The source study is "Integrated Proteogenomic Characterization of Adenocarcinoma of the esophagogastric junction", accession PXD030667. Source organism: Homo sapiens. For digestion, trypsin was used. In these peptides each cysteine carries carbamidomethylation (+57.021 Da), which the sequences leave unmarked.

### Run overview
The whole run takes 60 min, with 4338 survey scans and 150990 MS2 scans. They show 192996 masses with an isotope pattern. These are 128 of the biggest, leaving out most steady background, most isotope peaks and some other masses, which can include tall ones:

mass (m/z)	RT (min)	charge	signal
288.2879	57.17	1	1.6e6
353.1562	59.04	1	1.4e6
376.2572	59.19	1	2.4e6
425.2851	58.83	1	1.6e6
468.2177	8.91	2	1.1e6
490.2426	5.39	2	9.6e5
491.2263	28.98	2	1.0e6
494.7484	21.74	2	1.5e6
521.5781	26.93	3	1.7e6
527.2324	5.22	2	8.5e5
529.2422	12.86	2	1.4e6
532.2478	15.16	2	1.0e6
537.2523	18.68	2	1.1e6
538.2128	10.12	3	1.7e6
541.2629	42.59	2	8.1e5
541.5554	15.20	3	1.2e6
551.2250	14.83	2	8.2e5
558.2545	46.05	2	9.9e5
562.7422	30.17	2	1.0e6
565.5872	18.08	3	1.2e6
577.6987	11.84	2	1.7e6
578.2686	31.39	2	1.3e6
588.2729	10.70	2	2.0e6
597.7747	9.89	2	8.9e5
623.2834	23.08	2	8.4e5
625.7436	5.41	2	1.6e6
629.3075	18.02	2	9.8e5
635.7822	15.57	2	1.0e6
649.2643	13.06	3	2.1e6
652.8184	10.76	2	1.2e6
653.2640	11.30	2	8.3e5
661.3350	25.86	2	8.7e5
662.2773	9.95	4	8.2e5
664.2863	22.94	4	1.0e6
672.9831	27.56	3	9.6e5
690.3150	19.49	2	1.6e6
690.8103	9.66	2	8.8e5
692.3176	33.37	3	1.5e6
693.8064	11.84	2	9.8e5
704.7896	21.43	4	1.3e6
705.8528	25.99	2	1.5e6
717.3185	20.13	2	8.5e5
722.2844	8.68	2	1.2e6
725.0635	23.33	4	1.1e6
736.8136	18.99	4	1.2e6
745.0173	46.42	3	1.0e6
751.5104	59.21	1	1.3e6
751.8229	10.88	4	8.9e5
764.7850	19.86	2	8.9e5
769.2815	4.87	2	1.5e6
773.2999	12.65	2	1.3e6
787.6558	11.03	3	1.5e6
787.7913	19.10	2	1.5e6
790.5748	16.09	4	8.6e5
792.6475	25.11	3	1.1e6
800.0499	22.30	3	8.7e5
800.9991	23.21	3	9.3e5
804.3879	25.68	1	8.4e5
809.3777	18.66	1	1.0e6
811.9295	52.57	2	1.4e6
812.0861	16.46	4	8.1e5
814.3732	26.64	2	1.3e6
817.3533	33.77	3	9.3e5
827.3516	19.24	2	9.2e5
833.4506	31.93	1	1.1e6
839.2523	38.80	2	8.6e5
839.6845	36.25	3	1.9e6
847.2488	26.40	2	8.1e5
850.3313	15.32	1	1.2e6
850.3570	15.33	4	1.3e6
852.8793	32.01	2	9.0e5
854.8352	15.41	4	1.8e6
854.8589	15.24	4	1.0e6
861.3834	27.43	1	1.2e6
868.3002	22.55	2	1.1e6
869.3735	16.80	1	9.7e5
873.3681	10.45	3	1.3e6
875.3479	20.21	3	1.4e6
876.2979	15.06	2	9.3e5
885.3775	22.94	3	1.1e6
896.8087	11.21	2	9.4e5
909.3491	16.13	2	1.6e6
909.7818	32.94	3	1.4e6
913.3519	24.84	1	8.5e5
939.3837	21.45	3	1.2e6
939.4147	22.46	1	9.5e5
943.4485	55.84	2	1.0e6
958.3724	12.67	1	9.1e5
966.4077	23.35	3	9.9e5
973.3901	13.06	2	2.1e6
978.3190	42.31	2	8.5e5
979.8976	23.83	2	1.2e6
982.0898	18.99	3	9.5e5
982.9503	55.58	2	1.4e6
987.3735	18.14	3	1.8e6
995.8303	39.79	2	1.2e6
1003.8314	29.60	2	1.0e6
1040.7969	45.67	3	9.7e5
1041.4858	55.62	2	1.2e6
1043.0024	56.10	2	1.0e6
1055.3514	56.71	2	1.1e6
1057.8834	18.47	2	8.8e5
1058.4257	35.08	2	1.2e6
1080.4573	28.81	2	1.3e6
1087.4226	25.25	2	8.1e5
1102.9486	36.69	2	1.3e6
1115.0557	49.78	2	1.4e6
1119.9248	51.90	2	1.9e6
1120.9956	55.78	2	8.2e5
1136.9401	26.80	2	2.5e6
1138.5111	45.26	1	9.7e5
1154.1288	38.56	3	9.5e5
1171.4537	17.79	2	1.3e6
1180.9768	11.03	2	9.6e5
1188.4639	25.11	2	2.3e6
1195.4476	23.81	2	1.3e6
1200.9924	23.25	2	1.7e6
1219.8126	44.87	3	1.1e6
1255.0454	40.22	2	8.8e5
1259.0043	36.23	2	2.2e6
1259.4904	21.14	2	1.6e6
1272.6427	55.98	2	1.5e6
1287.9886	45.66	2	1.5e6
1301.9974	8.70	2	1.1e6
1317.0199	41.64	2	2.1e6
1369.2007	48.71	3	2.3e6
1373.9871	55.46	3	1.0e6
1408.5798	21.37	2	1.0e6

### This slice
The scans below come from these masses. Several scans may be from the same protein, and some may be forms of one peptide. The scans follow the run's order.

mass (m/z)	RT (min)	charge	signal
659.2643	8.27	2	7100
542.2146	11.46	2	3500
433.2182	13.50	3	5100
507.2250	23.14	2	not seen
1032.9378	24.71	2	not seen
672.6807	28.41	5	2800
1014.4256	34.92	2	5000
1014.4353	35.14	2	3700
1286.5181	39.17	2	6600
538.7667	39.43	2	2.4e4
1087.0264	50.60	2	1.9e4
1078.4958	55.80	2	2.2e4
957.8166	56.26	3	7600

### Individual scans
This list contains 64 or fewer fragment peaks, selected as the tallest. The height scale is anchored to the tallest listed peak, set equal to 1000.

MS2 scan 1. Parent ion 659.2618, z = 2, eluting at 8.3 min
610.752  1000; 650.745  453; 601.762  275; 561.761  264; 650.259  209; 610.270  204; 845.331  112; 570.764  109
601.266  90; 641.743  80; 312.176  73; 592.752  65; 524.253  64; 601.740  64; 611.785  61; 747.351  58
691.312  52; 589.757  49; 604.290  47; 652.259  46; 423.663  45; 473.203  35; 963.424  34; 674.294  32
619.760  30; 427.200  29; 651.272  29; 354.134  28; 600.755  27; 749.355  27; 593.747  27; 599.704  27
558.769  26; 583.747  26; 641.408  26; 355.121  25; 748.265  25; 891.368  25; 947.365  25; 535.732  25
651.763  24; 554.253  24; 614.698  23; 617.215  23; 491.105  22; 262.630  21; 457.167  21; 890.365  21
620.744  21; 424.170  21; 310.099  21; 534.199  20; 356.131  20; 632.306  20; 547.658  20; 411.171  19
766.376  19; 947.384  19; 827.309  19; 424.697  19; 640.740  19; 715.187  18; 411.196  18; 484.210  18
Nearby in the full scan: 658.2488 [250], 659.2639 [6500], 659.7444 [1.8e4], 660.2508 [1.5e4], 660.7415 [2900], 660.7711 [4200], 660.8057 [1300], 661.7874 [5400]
Ranked matches: {"QQDTPGS(ph)PDHR": "high, 99%"}
Matched peaks: 312.176 [y2], 354.134 [b3-18], 355.121 [b3-17], 424.697 [y8-98(2+)], 427.200 [y3], 473.203 [b4], 524.253 [y4], 610.270 [precursor-98(2+)], 650.259 [precursor-18(2+)], 650.745 [precursor-17(2+)], 747.351 [y7-98], 748.265 [y6], 827.309 [y7-18], 845.331 [y7], 963.424 [y9-98]

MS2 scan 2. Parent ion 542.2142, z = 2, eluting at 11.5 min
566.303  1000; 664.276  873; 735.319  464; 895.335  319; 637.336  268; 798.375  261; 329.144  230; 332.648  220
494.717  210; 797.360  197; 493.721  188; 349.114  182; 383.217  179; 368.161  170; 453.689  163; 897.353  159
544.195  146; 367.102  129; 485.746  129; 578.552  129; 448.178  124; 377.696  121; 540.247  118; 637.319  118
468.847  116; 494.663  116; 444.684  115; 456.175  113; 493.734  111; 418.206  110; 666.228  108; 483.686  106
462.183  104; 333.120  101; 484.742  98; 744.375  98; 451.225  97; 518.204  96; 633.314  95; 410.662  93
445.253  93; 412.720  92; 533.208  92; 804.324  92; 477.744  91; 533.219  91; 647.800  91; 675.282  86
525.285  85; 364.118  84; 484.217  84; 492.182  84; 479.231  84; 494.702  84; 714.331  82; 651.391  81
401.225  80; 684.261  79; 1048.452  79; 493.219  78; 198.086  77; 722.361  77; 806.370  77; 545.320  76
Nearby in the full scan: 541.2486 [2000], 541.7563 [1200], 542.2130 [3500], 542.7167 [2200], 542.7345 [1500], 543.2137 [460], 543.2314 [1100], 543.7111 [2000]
Ranked matches: {"STCAPS(ph)PQR": "fairly high, 90%"}
Matched peaks: 332.648 [y5(2+)], 333.120 [int. TCA], 349.114 [b3], 368.161 [y6(2+)], 448.178 [y7(2+)], 493.219 [precursor-98(2+)], 533.208 [precursor-18(2+)], 566.303 [y5-98], 637.336 [y6-98], 664.276 [y5], 735.319 [y6], 797.360 [y7-98], 895.335 [y7]

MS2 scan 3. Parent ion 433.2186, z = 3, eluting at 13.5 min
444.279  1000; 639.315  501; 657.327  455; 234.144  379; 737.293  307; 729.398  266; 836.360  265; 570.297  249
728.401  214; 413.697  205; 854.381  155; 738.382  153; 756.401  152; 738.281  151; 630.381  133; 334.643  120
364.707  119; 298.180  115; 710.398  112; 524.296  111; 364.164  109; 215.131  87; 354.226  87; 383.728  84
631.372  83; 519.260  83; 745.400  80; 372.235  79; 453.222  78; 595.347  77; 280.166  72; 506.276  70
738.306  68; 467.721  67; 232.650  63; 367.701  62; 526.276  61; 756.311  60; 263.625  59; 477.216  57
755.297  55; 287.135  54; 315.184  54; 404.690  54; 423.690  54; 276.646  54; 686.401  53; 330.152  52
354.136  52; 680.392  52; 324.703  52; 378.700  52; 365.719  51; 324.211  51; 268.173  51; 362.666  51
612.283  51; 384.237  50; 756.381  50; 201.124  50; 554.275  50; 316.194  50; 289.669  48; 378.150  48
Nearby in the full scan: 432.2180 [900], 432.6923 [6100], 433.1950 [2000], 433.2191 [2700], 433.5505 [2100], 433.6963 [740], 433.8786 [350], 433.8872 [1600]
Ranked matches: {"RKST(ph)DSVPISK": "low, 55%", "RKS(ph)TDSVPISK": "low, 45%"}
The peaks do not settle the modification site.
Matched peaks (best match): 201.124 [int. IS], 234.144 [y2], 268.173 [b2-17], 334.643 [b5(2+)], 354.226 [b3-18], 372.235 [b3], 378.700 [b7-98(2+)], 444.279 [y4], 570.297 [b5-98], 630.381 [y6], 657.327 [b6-98], 737.293 [b6-18], 738.281 [b6-17], 745.400 [y7], 755.297 [b6], 756.401 [b7-98], 836.360 [b7-18], 854.381 [b7]

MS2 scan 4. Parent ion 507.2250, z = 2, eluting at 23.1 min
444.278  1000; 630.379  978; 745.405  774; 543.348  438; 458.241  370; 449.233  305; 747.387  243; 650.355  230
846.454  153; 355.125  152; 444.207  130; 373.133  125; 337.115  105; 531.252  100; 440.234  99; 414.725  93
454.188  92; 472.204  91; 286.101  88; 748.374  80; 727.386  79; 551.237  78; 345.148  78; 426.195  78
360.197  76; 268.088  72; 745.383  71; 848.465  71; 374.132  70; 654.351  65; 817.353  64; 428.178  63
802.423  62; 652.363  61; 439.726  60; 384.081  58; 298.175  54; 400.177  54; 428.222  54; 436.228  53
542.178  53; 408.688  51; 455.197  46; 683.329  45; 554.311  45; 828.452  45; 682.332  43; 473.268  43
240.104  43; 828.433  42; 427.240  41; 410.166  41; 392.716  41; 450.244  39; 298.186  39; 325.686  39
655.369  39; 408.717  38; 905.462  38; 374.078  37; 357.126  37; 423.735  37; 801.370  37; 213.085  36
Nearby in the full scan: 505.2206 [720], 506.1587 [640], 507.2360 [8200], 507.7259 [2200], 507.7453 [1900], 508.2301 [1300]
Ranked matches: {"S(ph)TDSVPISK": "fairly high, 95%", "ST(ph)DSVPISK": "very low, 5%"}
The peaks do not settle the modification site.
Matched peaks (best match): 286.101 [b3-98], 298.175 [int. PIS], 373.133 [b4-98], 384.081 [b3], 414.725 [y8-18(2+)], 423.735 [y8(2+)], 444.278 [y4], 458.241 [precursor-98(2+)], 472.204 [b5-98], 543.348 [y5], 630.379 [y6], 682.332 [b7-98], 727.386 [y7-18], 745.405 [y7], 828.452 [y8-18], 846.454 [y8]

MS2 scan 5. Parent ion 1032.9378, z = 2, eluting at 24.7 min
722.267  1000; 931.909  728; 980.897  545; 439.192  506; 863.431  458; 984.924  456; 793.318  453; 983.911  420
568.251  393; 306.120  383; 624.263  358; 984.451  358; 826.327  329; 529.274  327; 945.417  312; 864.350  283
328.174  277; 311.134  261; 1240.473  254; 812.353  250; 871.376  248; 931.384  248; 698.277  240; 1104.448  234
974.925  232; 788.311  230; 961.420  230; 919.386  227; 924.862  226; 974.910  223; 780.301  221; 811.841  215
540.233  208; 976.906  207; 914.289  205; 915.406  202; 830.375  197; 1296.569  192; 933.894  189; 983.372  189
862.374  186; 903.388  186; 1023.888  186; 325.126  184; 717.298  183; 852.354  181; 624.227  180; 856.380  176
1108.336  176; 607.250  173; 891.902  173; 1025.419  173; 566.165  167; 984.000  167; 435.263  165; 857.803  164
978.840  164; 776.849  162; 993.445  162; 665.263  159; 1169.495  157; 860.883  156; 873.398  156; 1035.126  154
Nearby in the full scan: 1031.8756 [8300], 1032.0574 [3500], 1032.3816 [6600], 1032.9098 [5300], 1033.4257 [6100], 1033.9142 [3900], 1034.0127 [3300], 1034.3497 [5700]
Ranked matches: {"GEHPEGDPGEVPAPS(ph)PQER": "fairly high, 90%"}
Matched peaks: 306.120 [b3-18], 529.274 [y4], 607.250 [b6], 722.267 [b7], 793.318 [y6], 862.374 [y16-18(2+)], 863.431 [y8-98], 864.350 [y7], 871.376 [y16(2+)], 931.384 [y17-17(2+)], 961.420 [y8], 1104.448 [b11]

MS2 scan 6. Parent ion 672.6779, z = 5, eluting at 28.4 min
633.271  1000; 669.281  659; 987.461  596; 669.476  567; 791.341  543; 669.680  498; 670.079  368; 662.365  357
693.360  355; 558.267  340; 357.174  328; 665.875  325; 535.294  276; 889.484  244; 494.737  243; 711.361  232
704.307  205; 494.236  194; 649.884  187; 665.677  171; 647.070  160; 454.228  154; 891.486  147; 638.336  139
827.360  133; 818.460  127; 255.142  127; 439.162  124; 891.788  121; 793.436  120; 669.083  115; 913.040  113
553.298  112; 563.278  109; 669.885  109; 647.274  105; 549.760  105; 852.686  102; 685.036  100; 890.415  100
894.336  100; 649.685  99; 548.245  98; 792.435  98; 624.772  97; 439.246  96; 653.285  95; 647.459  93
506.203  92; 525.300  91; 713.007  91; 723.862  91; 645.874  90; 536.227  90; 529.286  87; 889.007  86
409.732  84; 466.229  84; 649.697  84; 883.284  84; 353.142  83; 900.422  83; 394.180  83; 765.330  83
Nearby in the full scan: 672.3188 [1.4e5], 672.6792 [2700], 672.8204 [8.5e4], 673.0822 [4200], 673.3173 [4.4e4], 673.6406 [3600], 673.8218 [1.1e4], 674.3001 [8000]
Ranked matches: {"QHQETSACDS(ph)PHGEDGPGDFAHTGVPGHVPR": "low, 40%", "QHQETS(ph)ACDSPHGEDGPGDFAHTGVPGHVPR": "very low, 10%", "QHQET(ph)SACDSPHGEDGPGDFAHTGVPGHVPR": "very low, 5%"}
The peaks do not settle the modification site.
Matched peaks (best match): 255.142 [y2-17], 394.180 [b3], 409.732 [y8(2+)], 506.203 [b4-17], 647.070 [y30(5+)], 647.274 [y30(5+) isotope], 662.365 [y6], 669.083 [precursor-18(5+)], 669.281 [precursor-17(5+)], 669.476 [precursor-17(5+) isotope], 669.680 [precursor-17(5+) 2nd isotope], 669.885 [precursor-17(5+) 3rd isotope], 723.862 [y14(2+)], 818.460 [y8]

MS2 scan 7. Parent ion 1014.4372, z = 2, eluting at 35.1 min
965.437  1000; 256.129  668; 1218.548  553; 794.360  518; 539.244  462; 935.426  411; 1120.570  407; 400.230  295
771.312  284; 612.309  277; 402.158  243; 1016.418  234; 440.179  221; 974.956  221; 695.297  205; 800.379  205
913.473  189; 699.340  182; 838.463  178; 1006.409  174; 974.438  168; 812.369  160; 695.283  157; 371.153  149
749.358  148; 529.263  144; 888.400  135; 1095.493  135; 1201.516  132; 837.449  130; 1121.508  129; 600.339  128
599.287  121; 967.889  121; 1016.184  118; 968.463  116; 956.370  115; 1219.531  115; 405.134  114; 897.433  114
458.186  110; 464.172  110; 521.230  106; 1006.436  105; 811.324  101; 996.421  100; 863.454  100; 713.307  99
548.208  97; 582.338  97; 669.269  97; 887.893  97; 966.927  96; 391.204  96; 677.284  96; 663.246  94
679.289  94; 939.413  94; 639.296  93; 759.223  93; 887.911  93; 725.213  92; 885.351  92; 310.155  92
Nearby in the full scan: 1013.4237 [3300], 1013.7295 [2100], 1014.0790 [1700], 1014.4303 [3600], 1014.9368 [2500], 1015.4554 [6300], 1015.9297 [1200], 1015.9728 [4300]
Ranked matches: {"KMGS(ph)CDGEGLLTSPDQPR": "fairly high, 90%"}
Matched peaks: 400.230 [y3], 612.309 [y5], 699.340 [y6], 759.223 [b6], 913.473 [y8], 965.437 [precursor-98(2+)]

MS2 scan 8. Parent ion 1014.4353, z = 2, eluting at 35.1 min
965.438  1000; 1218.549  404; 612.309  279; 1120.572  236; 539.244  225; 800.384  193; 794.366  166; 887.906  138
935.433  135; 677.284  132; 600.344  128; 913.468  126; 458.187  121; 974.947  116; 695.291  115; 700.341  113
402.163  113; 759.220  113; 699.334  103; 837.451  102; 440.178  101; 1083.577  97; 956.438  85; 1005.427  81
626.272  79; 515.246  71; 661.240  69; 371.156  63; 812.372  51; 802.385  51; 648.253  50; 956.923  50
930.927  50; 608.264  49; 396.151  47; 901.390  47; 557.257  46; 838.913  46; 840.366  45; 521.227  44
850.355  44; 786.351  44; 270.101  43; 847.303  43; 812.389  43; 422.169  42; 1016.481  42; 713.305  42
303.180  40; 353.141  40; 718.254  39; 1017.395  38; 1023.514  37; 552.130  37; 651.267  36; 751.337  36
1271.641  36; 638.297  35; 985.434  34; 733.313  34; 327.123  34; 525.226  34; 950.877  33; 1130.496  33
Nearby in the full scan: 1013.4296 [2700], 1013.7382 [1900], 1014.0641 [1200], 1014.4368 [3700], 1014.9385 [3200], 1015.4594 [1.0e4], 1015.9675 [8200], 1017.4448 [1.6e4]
The same precursor as scan 7 and at about the same time. Shared peaks include that scan's b6, y5, y6 and y8.
Ranked matches: {"KMGS(ph)CDGEGLLTSPDQPR": "fairly high, 90%"}
Matched peaks: 612.309 [y5], 661.240 [b6-98], 699.334 [y6], 718.254 [b7-98], 759.220 [b6], 800.384 [y7], 847.303 [b8-98], 901.390 [y17-98(2+)], 913.468 [y8], 965.438 [precursor-98(2+)], 1005.427 [precursor-18(2+)], 1017.395 [b10-98], 1083.577 [y10], 1130.496 [b11-98]

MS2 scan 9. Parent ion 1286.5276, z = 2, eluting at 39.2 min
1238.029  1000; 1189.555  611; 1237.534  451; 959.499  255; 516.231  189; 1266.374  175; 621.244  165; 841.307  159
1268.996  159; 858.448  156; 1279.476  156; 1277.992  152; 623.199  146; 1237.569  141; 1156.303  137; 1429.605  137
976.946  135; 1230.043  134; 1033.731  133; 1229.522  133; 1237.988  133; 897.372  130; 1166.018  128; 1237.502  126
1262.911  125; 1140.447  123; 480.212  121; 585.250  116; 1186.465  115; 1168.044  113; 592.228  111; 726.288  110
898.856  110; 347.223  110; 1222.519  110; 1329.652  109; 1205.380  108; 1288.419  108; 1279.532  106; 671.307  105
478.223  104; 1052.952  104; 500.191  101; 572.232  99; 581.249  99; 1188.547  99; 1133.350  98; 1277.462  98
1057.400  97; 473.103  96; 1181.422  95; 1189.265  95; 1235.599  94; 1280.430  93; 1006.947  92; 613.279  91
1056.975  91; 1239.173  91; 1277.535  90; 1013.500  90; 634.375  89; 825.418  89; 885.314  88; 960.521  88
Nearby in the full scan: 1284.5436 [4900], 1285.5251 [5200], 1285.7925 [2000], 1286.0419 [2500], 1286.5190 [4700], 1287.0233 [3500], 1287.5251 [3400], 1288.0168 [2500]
Ranked matches: {"DLS(ph)RSSDS(ph)EEAFETPESTTPVK": "very low, 35%", "DLSRS(ph)SDS(ph)EEAFETPESTTPVK": "very low, 25%", "DLSRSS(ph)DS(ph)EEAFETPESTTPVK": "very low, 20%"}
The peaks do not settle the modification site.
Matched peaks (best match): 621.244 [b5-18], 726.288 [b6], 841.307 [b7], 858.448 [y8], 959.499 [y9], 1235.599 [y11], 1237.534 [precursor-98(2+)], 1238.029 [precursor-98(2+) isotope], 1266.374 [b10], 1277.535 [precursor-18(2+)], 1277.992 [precursor-17(2+)]

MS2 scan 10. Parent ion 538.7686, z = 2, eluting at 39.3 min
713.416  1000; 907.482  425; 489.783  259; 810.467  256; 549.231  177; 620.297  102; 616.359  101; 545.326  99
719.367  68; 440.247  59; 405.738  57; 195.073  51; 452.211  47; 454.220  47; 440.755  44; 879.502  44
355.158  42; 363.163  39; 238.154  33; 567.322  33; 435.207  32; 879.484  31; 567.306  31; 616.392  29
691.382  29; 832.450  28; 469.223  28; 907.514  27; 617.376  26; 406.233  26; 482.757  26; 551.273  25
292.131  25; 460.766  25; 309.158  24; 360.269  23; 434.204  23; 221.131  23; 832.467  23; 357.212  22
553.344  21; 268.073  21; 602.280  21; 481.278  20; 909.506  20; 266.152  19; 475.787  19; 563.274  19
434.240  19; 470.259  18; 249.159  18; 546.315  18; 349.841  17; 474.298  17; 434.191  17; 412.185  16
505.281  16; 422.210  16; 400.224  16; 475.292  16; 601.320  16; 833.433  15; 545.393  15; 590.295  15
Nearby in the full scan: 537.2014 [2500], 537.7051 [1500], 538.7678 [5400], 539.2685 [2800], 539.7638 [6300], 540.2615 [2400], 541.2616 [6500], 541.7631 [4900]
Ranked matches: {"VS(ph)PPAADVLK": "high, 99%"}
Matched peaks: 266.152 [b3-98], 355.158 [int. PAAD], 357.212 [y7(2+)], 405.738 [y8(2+)], 434.240 [b5-98], 440.247 [y9-98(2+)], 452.211 [int. PPAAD], 489.783 [precursor-98(2+)], 545.326 [y5], 567.306 [int. PAADVL], 616.359 [y6], 620.297 [b7-98], 713.416 [y7], 719.367 [b8-98], 810.467 [y8], 832.450 [b9-98], 879.484 [y9-98]

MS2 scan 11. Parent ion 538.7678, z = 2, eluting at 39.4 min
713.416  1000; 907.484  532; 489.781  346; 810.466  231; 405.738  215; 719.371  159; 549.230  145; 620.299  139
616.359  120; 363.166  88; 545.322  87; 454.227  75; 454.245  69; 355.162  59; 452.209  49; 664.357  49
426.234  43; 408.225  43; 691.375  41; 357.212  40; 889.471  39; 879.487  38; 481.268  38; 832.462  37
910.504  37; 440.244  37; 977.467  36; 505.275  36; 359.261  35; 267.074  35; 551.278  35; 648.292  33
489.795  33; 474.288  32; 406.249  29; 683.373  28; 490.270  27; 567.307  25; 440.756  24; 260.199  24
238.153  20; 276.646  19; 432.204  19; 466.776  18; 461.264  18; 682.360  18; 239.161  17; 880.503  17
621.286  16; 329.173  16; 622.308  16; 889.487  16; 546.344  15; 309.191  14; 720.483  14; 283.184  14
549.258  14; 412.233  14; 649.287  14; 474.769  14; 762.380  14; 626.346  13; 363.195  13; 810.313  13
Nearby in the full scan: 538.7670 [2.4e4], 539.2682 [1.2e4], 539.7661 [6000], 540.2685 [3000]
Same precursor as scan 10 and at about the same time. Shared peaks include scan 10's y5, y6, y7, y7(2+), y8 and y8(2+).
Ranked matches: {"VS(ph)PPAADVLK": "high, 99%"}
Matched peaks: 260.199 [y2], 267.074 [b2], 355.162 [int. PAAD], 357.212 [y7(2+)], 359.261 [y3], 363.195 [b4-98], 405.738 [y8(2+)], 440.244 [y9-98(2+)], 452.209 [int. PPAAD], 454.227 [int. PAADV], 474.288 [y4], 489.781 [precursor-98(2+)], 505.275 [b6-98], 545.322 [y5], 551.278 [int. PPAADV], 567.307 [int. PAADVL], 616.359 [y6], 620.299 [b7-98], 713.416 [y7], 719.371 [b8-98], 810.466 [y8], 832.462 [b9-98], 879.487 [y9-98], 977.467 [y9]

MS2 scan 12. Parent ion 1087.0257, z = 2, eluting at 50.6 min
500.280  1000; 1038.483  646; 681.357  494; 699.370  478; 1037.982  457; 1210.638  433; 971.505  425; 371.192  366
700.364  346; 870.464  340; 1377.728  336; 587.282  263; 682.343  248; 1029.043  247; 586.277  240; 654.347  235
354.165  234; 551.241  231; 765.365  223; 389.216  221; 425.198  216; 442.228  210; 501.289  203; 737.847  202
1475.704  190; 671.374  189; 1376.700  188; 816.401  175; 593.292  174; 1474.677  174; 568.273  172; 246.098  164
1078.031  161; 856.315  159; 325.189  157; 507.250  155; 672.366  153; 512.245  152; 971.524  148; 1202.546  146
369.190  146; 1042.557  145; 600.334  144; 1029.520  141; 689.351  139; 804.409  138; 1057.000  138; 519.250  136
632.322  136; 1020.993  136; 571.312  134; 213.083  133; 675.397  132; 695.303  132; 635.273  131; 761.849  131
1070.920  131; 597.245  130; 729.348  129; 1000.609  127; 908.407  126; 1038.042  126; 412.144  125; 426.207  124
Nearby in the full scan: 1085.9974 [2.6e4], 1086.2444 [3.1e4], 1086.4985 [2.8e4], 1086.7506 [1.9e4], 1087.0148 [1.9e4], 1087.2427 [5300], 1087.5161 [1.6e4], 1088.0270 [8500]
Ranked matches: {"QELASGLPS(ph)PAATQELPVER": "fairly high, 90%"}
Matched peaks: 354.165 [b3-17], 371.192 [b3], 425.198 [b4-17], 442.228 [b4], 500.280 [y4], 512.245 [b5-17], 568.273 [b6-18], 586.277 [b6], 671.374 [a7], 681.357 [b7-18], 682.343 [b7-17], 699.370 [b7], 729.348 [y13-17(2+)], 737.847 [y13(2+)], 870.464 [y7], 971.524 [y8], 1038.042 [precursor-98(2+)], 1042.557 [y9], 1078.031 [precursor-18(2+)], 1202.546 [b12], 1210.638 [y11], 1376.700 [y13-98], 1474.677 [y13]

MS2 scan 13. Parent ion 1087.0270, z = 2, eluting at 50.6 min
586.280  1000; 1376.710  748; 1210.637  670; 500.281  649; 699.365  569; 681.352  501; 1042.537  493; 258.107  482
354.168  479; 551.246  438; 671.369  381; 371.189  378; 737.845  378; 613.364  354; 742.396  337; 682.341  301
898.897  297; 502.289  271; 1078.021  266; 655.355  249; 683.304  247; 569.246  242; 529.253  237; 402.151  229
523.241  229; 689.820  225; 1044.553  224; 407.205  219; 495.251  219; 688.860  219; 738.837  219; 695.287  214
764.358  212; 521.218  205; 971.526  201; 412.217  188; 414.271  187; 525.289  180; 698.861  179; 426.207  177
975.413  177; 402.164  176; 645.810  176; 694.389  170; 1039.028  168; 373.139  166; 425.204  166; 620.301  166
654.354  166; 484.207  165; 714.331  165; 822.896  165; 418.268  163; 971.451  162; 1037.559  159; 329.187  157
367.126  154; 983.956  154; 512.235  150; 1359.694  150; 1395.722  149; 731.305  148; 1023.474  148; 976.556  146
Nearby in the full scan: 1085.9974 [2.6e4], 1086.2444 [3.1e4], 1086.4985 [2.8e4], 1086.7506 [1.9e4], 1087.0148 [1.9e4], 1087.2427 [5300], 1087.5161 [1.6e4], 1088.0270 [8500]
The same precursor as scan 12 and at about the same time. Recurring here: scan 12's b3, b6, b7, y4, y9, y11 and y13(2+).
Ranked matches: {"QELASGLPS(ph)PAATQELPVER": "high, 99%"}
Matched peaks: 258.107 [b2], 354.168 [b3-17], 371.189 [b3], 425.204 [b4-17], 500.281 [y4], 512.235 [b5-17], 529.253 [b5], 569.246 [b6-17], 586.280 [b6], 613.364 [y5], 671.369 [a7], 681.352 [b7-18], 682.341 [b7-17], 688.860 [y13-98(2+)], 699.365 [b7], 737.845 [y13(2+)], 742.396 [y6], 822.896 [y15(2+)], 1042.537 [y9], 1078.021 [precursor-18(2+)], 1210.637 [y11], 1376.710 [y13-98]

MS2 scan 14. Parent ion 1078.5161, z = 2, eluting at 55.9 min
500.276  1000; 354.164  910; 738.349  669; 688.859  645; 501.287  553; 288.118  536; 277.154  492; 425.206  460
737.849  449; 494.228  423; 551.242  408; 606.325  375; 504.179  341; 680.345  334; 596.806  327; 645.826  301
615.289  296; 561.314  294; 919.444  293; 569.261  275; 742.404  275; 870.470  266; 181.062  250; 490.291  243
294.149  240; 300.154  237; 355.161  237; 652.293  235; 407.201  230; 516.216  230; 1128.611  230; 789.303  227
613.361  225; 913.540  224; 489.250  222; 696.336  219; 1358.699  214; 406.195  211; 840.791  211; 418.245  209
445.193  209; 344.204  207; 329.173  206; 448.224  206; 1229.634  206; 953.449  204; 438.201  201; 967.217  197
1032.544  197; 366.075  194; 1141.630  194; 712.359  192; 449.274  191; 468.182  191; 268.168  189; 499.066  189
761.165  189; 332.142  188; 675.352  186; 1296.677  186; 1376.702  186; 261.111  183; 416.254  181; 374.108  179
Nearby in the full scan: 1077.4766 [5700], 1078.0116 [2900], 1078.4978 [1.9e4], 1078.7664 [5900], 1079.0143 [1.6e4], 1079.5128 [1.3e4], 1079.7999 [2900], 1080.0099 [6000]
Against scan 12, this peptide measures about 17.02 Da lighter. Shared peaks include that scan's y4, y7 and y13(2+). Shifted by that mass: that scan's b3 to 354.164, b4 to 425.206, b6 to 569.261.
Ranked matches: {"(pyro)-QELASGLPS(ph)PAATQELPVER": "low, 60%", "(pyro)-QELASGLPSPAAT(ph)QELPVER": "very low, 30%"}
The peaks do not settle the modification site.
Matched peaks (best match): 354.164 [b3], 407.201 [b4-18], 425.206 [b4], 494.228 [b5-18], 500.276 [y4], 551.242 [b6-18], 569.261 [b6], 613.361 [y5], 688.859 [y13-98(2+)], 737.849 [y13(2+)], 738.349 [y13(2+) isotope], 742.404 [y6], 870.470 [y7], 1376.702 [y13-98]

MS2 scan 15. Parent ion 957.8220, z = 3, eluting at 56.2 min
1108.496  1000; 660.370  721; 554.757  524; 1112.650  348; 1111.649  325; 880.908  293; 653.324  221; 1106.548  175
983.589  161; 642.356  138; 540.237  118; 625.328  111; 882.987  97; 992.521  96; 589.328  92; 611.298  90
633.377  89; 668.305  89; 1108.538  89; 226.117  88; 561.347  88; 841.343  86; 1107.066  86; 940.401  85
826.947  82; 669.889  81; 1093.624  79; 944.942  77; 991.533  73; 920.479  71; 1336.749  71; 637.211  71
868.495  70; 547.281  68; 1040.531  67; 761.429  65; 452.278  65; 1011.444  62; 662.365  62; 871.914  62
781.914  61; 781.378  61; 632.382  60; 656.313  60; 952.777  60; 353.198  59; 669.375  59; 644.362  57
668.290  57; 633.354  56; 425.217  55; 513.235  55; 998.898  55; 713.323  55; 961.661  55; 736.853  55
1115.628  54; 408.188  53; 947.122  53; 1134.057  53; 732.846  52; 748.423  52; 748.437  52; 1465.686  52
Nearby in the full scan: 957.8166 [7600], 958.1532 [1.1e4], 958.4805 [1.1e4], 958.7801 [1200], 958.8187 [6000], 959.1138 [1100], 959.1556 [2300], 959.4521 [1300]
Ranked matches: {"LFAGSLAPLLQPGAAGGEIPAVQASSGS(ph)PK": "low, 55%", "LFAGSLAPLLQPGAAGGEIPAVQAS(ph)SGSPK": "very low, 20%", "LFAGSLAPLLQPGAAGGEIPAVQASS(ph)GSPK": "very low, 15%"}
The peaks do not settle the modification site.
Matched peaks (best match): 226.117 [int. QP], 554.757 [y11(2+)], 589.328 [b6], 611.298 [y12(2+)], 642.356 [b7-18], 660.370 [b7], 732.846 [y15(2+)], 841.343 [y8], 871.914 [y19-18(2+)], 880.908 [y19(2+)], 940.401 [y9], 944.942 [y20(2+)], 983.589 [b10], 1011.444 [y10], 1093.624 [b11-18], 1106.548 [y23(2+)], 1108.496 [y11], 1111.649 [b11], 1112.650 [b11 isotope], 1336.749 [b14]

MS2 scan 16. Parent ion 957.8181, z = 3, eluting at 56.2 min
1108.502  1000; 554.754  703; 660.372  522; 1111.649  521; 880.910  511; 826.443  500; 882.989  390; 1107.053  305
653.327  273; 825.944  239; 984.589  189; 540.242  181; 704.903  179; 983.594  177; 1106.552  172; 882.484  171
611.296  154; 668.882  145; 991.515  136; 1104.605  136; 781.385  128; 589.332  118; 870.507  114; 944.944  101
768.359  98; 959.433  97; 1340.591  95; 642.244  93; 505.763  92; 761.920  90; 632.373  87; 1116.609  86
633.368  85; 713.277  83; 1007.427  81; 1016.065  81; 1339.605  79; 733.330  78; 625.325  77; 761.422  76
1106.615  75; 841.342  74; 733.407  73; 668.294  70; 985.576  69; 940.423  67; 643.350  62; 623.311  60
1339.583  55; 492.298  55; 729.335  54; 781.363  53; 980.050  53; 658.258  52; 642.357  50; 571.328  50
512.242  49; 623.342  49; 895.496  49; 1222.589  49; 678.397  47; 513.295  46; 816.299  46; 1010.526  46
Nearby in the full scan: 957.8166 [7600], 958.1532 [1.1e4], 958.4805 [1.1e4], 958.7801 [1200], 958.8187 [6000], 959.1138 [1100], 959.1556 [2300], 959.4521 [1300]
Ranked matches: {"LFAGSLAPLLQPGAAGGEIPAVQASSGS(ph)PK": "low, 45%", "LFAGSLAPLLQPGAAGGEIPAVQAS(ph)SGSPK": "very low, 25%", "LFAGSLAPLLQPGAAGGEIPAVQASS(ph)GSPK": "very low, 15%"}
The peaks do not settle the modification site.
Matched peaks (best match): 505.763 [y11-98(2+)], 554.754 [y11(2+)], 571.328 [b6-18], 589.332 [b6], 611.296 [y12(2+)], 632.373 [a7], 642.244 [y6], 642.357 [b7-18], 660.372 [b7], 713.277 [y7], 768.359 [y16(2+)], 841.342 [y8], 870.507 [b9], 880.910 [y19(2+)], 940.423 [y9], 944.944 [y20(2+)], 983.594 [b10], 984.589 [b10 isotope], 1010.526 [y11-98], 1106.552 [y23(2+)], 1107.053 [y23(2+) isotope], 1108.502 [y11], 1111.649 [b11]

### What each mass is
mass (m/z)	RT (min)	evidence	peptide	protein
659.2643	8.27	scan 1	QQDTPGS(ph)PDHR	TACC2
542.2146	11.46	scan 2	STCAPS(ph)PQR	TACC2
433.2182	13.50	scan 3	RKST(ph)DSVPISK (site uncertain)	TACC2
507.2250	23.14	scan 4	S(ph)TDSVPISK (site uncertain)	TACC2
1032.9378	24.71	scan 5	GEHPEGDPGEVPAPS(ph)PQER	TACC2
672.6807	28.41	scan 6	QHQETSACDS(ph)PHGEDGPGDFAHTGVPGHVPR (only a guess)	TACC2, if the peptide is right
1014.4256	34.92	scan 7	KMGS(ph)CDGEGLLTSPDQPR	TACC2
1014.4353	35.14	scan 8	KMGS(ph)CDGEGLLTSPDQPR	TACC2
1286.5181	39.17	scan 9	DLS(ph)RSSDS(ph)EEAFETPESTTPVK (only a guess)	TACC2, if the peptide is right
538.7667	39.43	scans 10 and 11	VS(ph)PPAADVLK	TACC2
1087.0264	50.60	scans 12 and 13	QELASGLPS(ph)PAATQELPVER	TACC2
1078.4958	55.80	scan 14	(pyro)-QELASGLPS(ph)PAATQELPVER (site uncertain)	TACC2
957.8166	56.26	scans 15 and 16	LFAGSLAPLLQPGAAGGEIPAVQASSGS(ph)PK (site uncertain)	TACC2

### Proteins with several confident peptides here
- Scans 1, 2, 3, 4, 5, 7, 8, 10, 11, 12, 13, 14, 15 and 16: 9 peptides of Transforming acidic coiled-coil-containing protein 2 (TACC2, O95359). These scans cover residues 35-45, 479-497, 746-763, 961-970, 1286-1315, 1554-1573, 1630-1638 and 2070-2080 of its 2948 residues. Scans 6 and 9 may belong here too.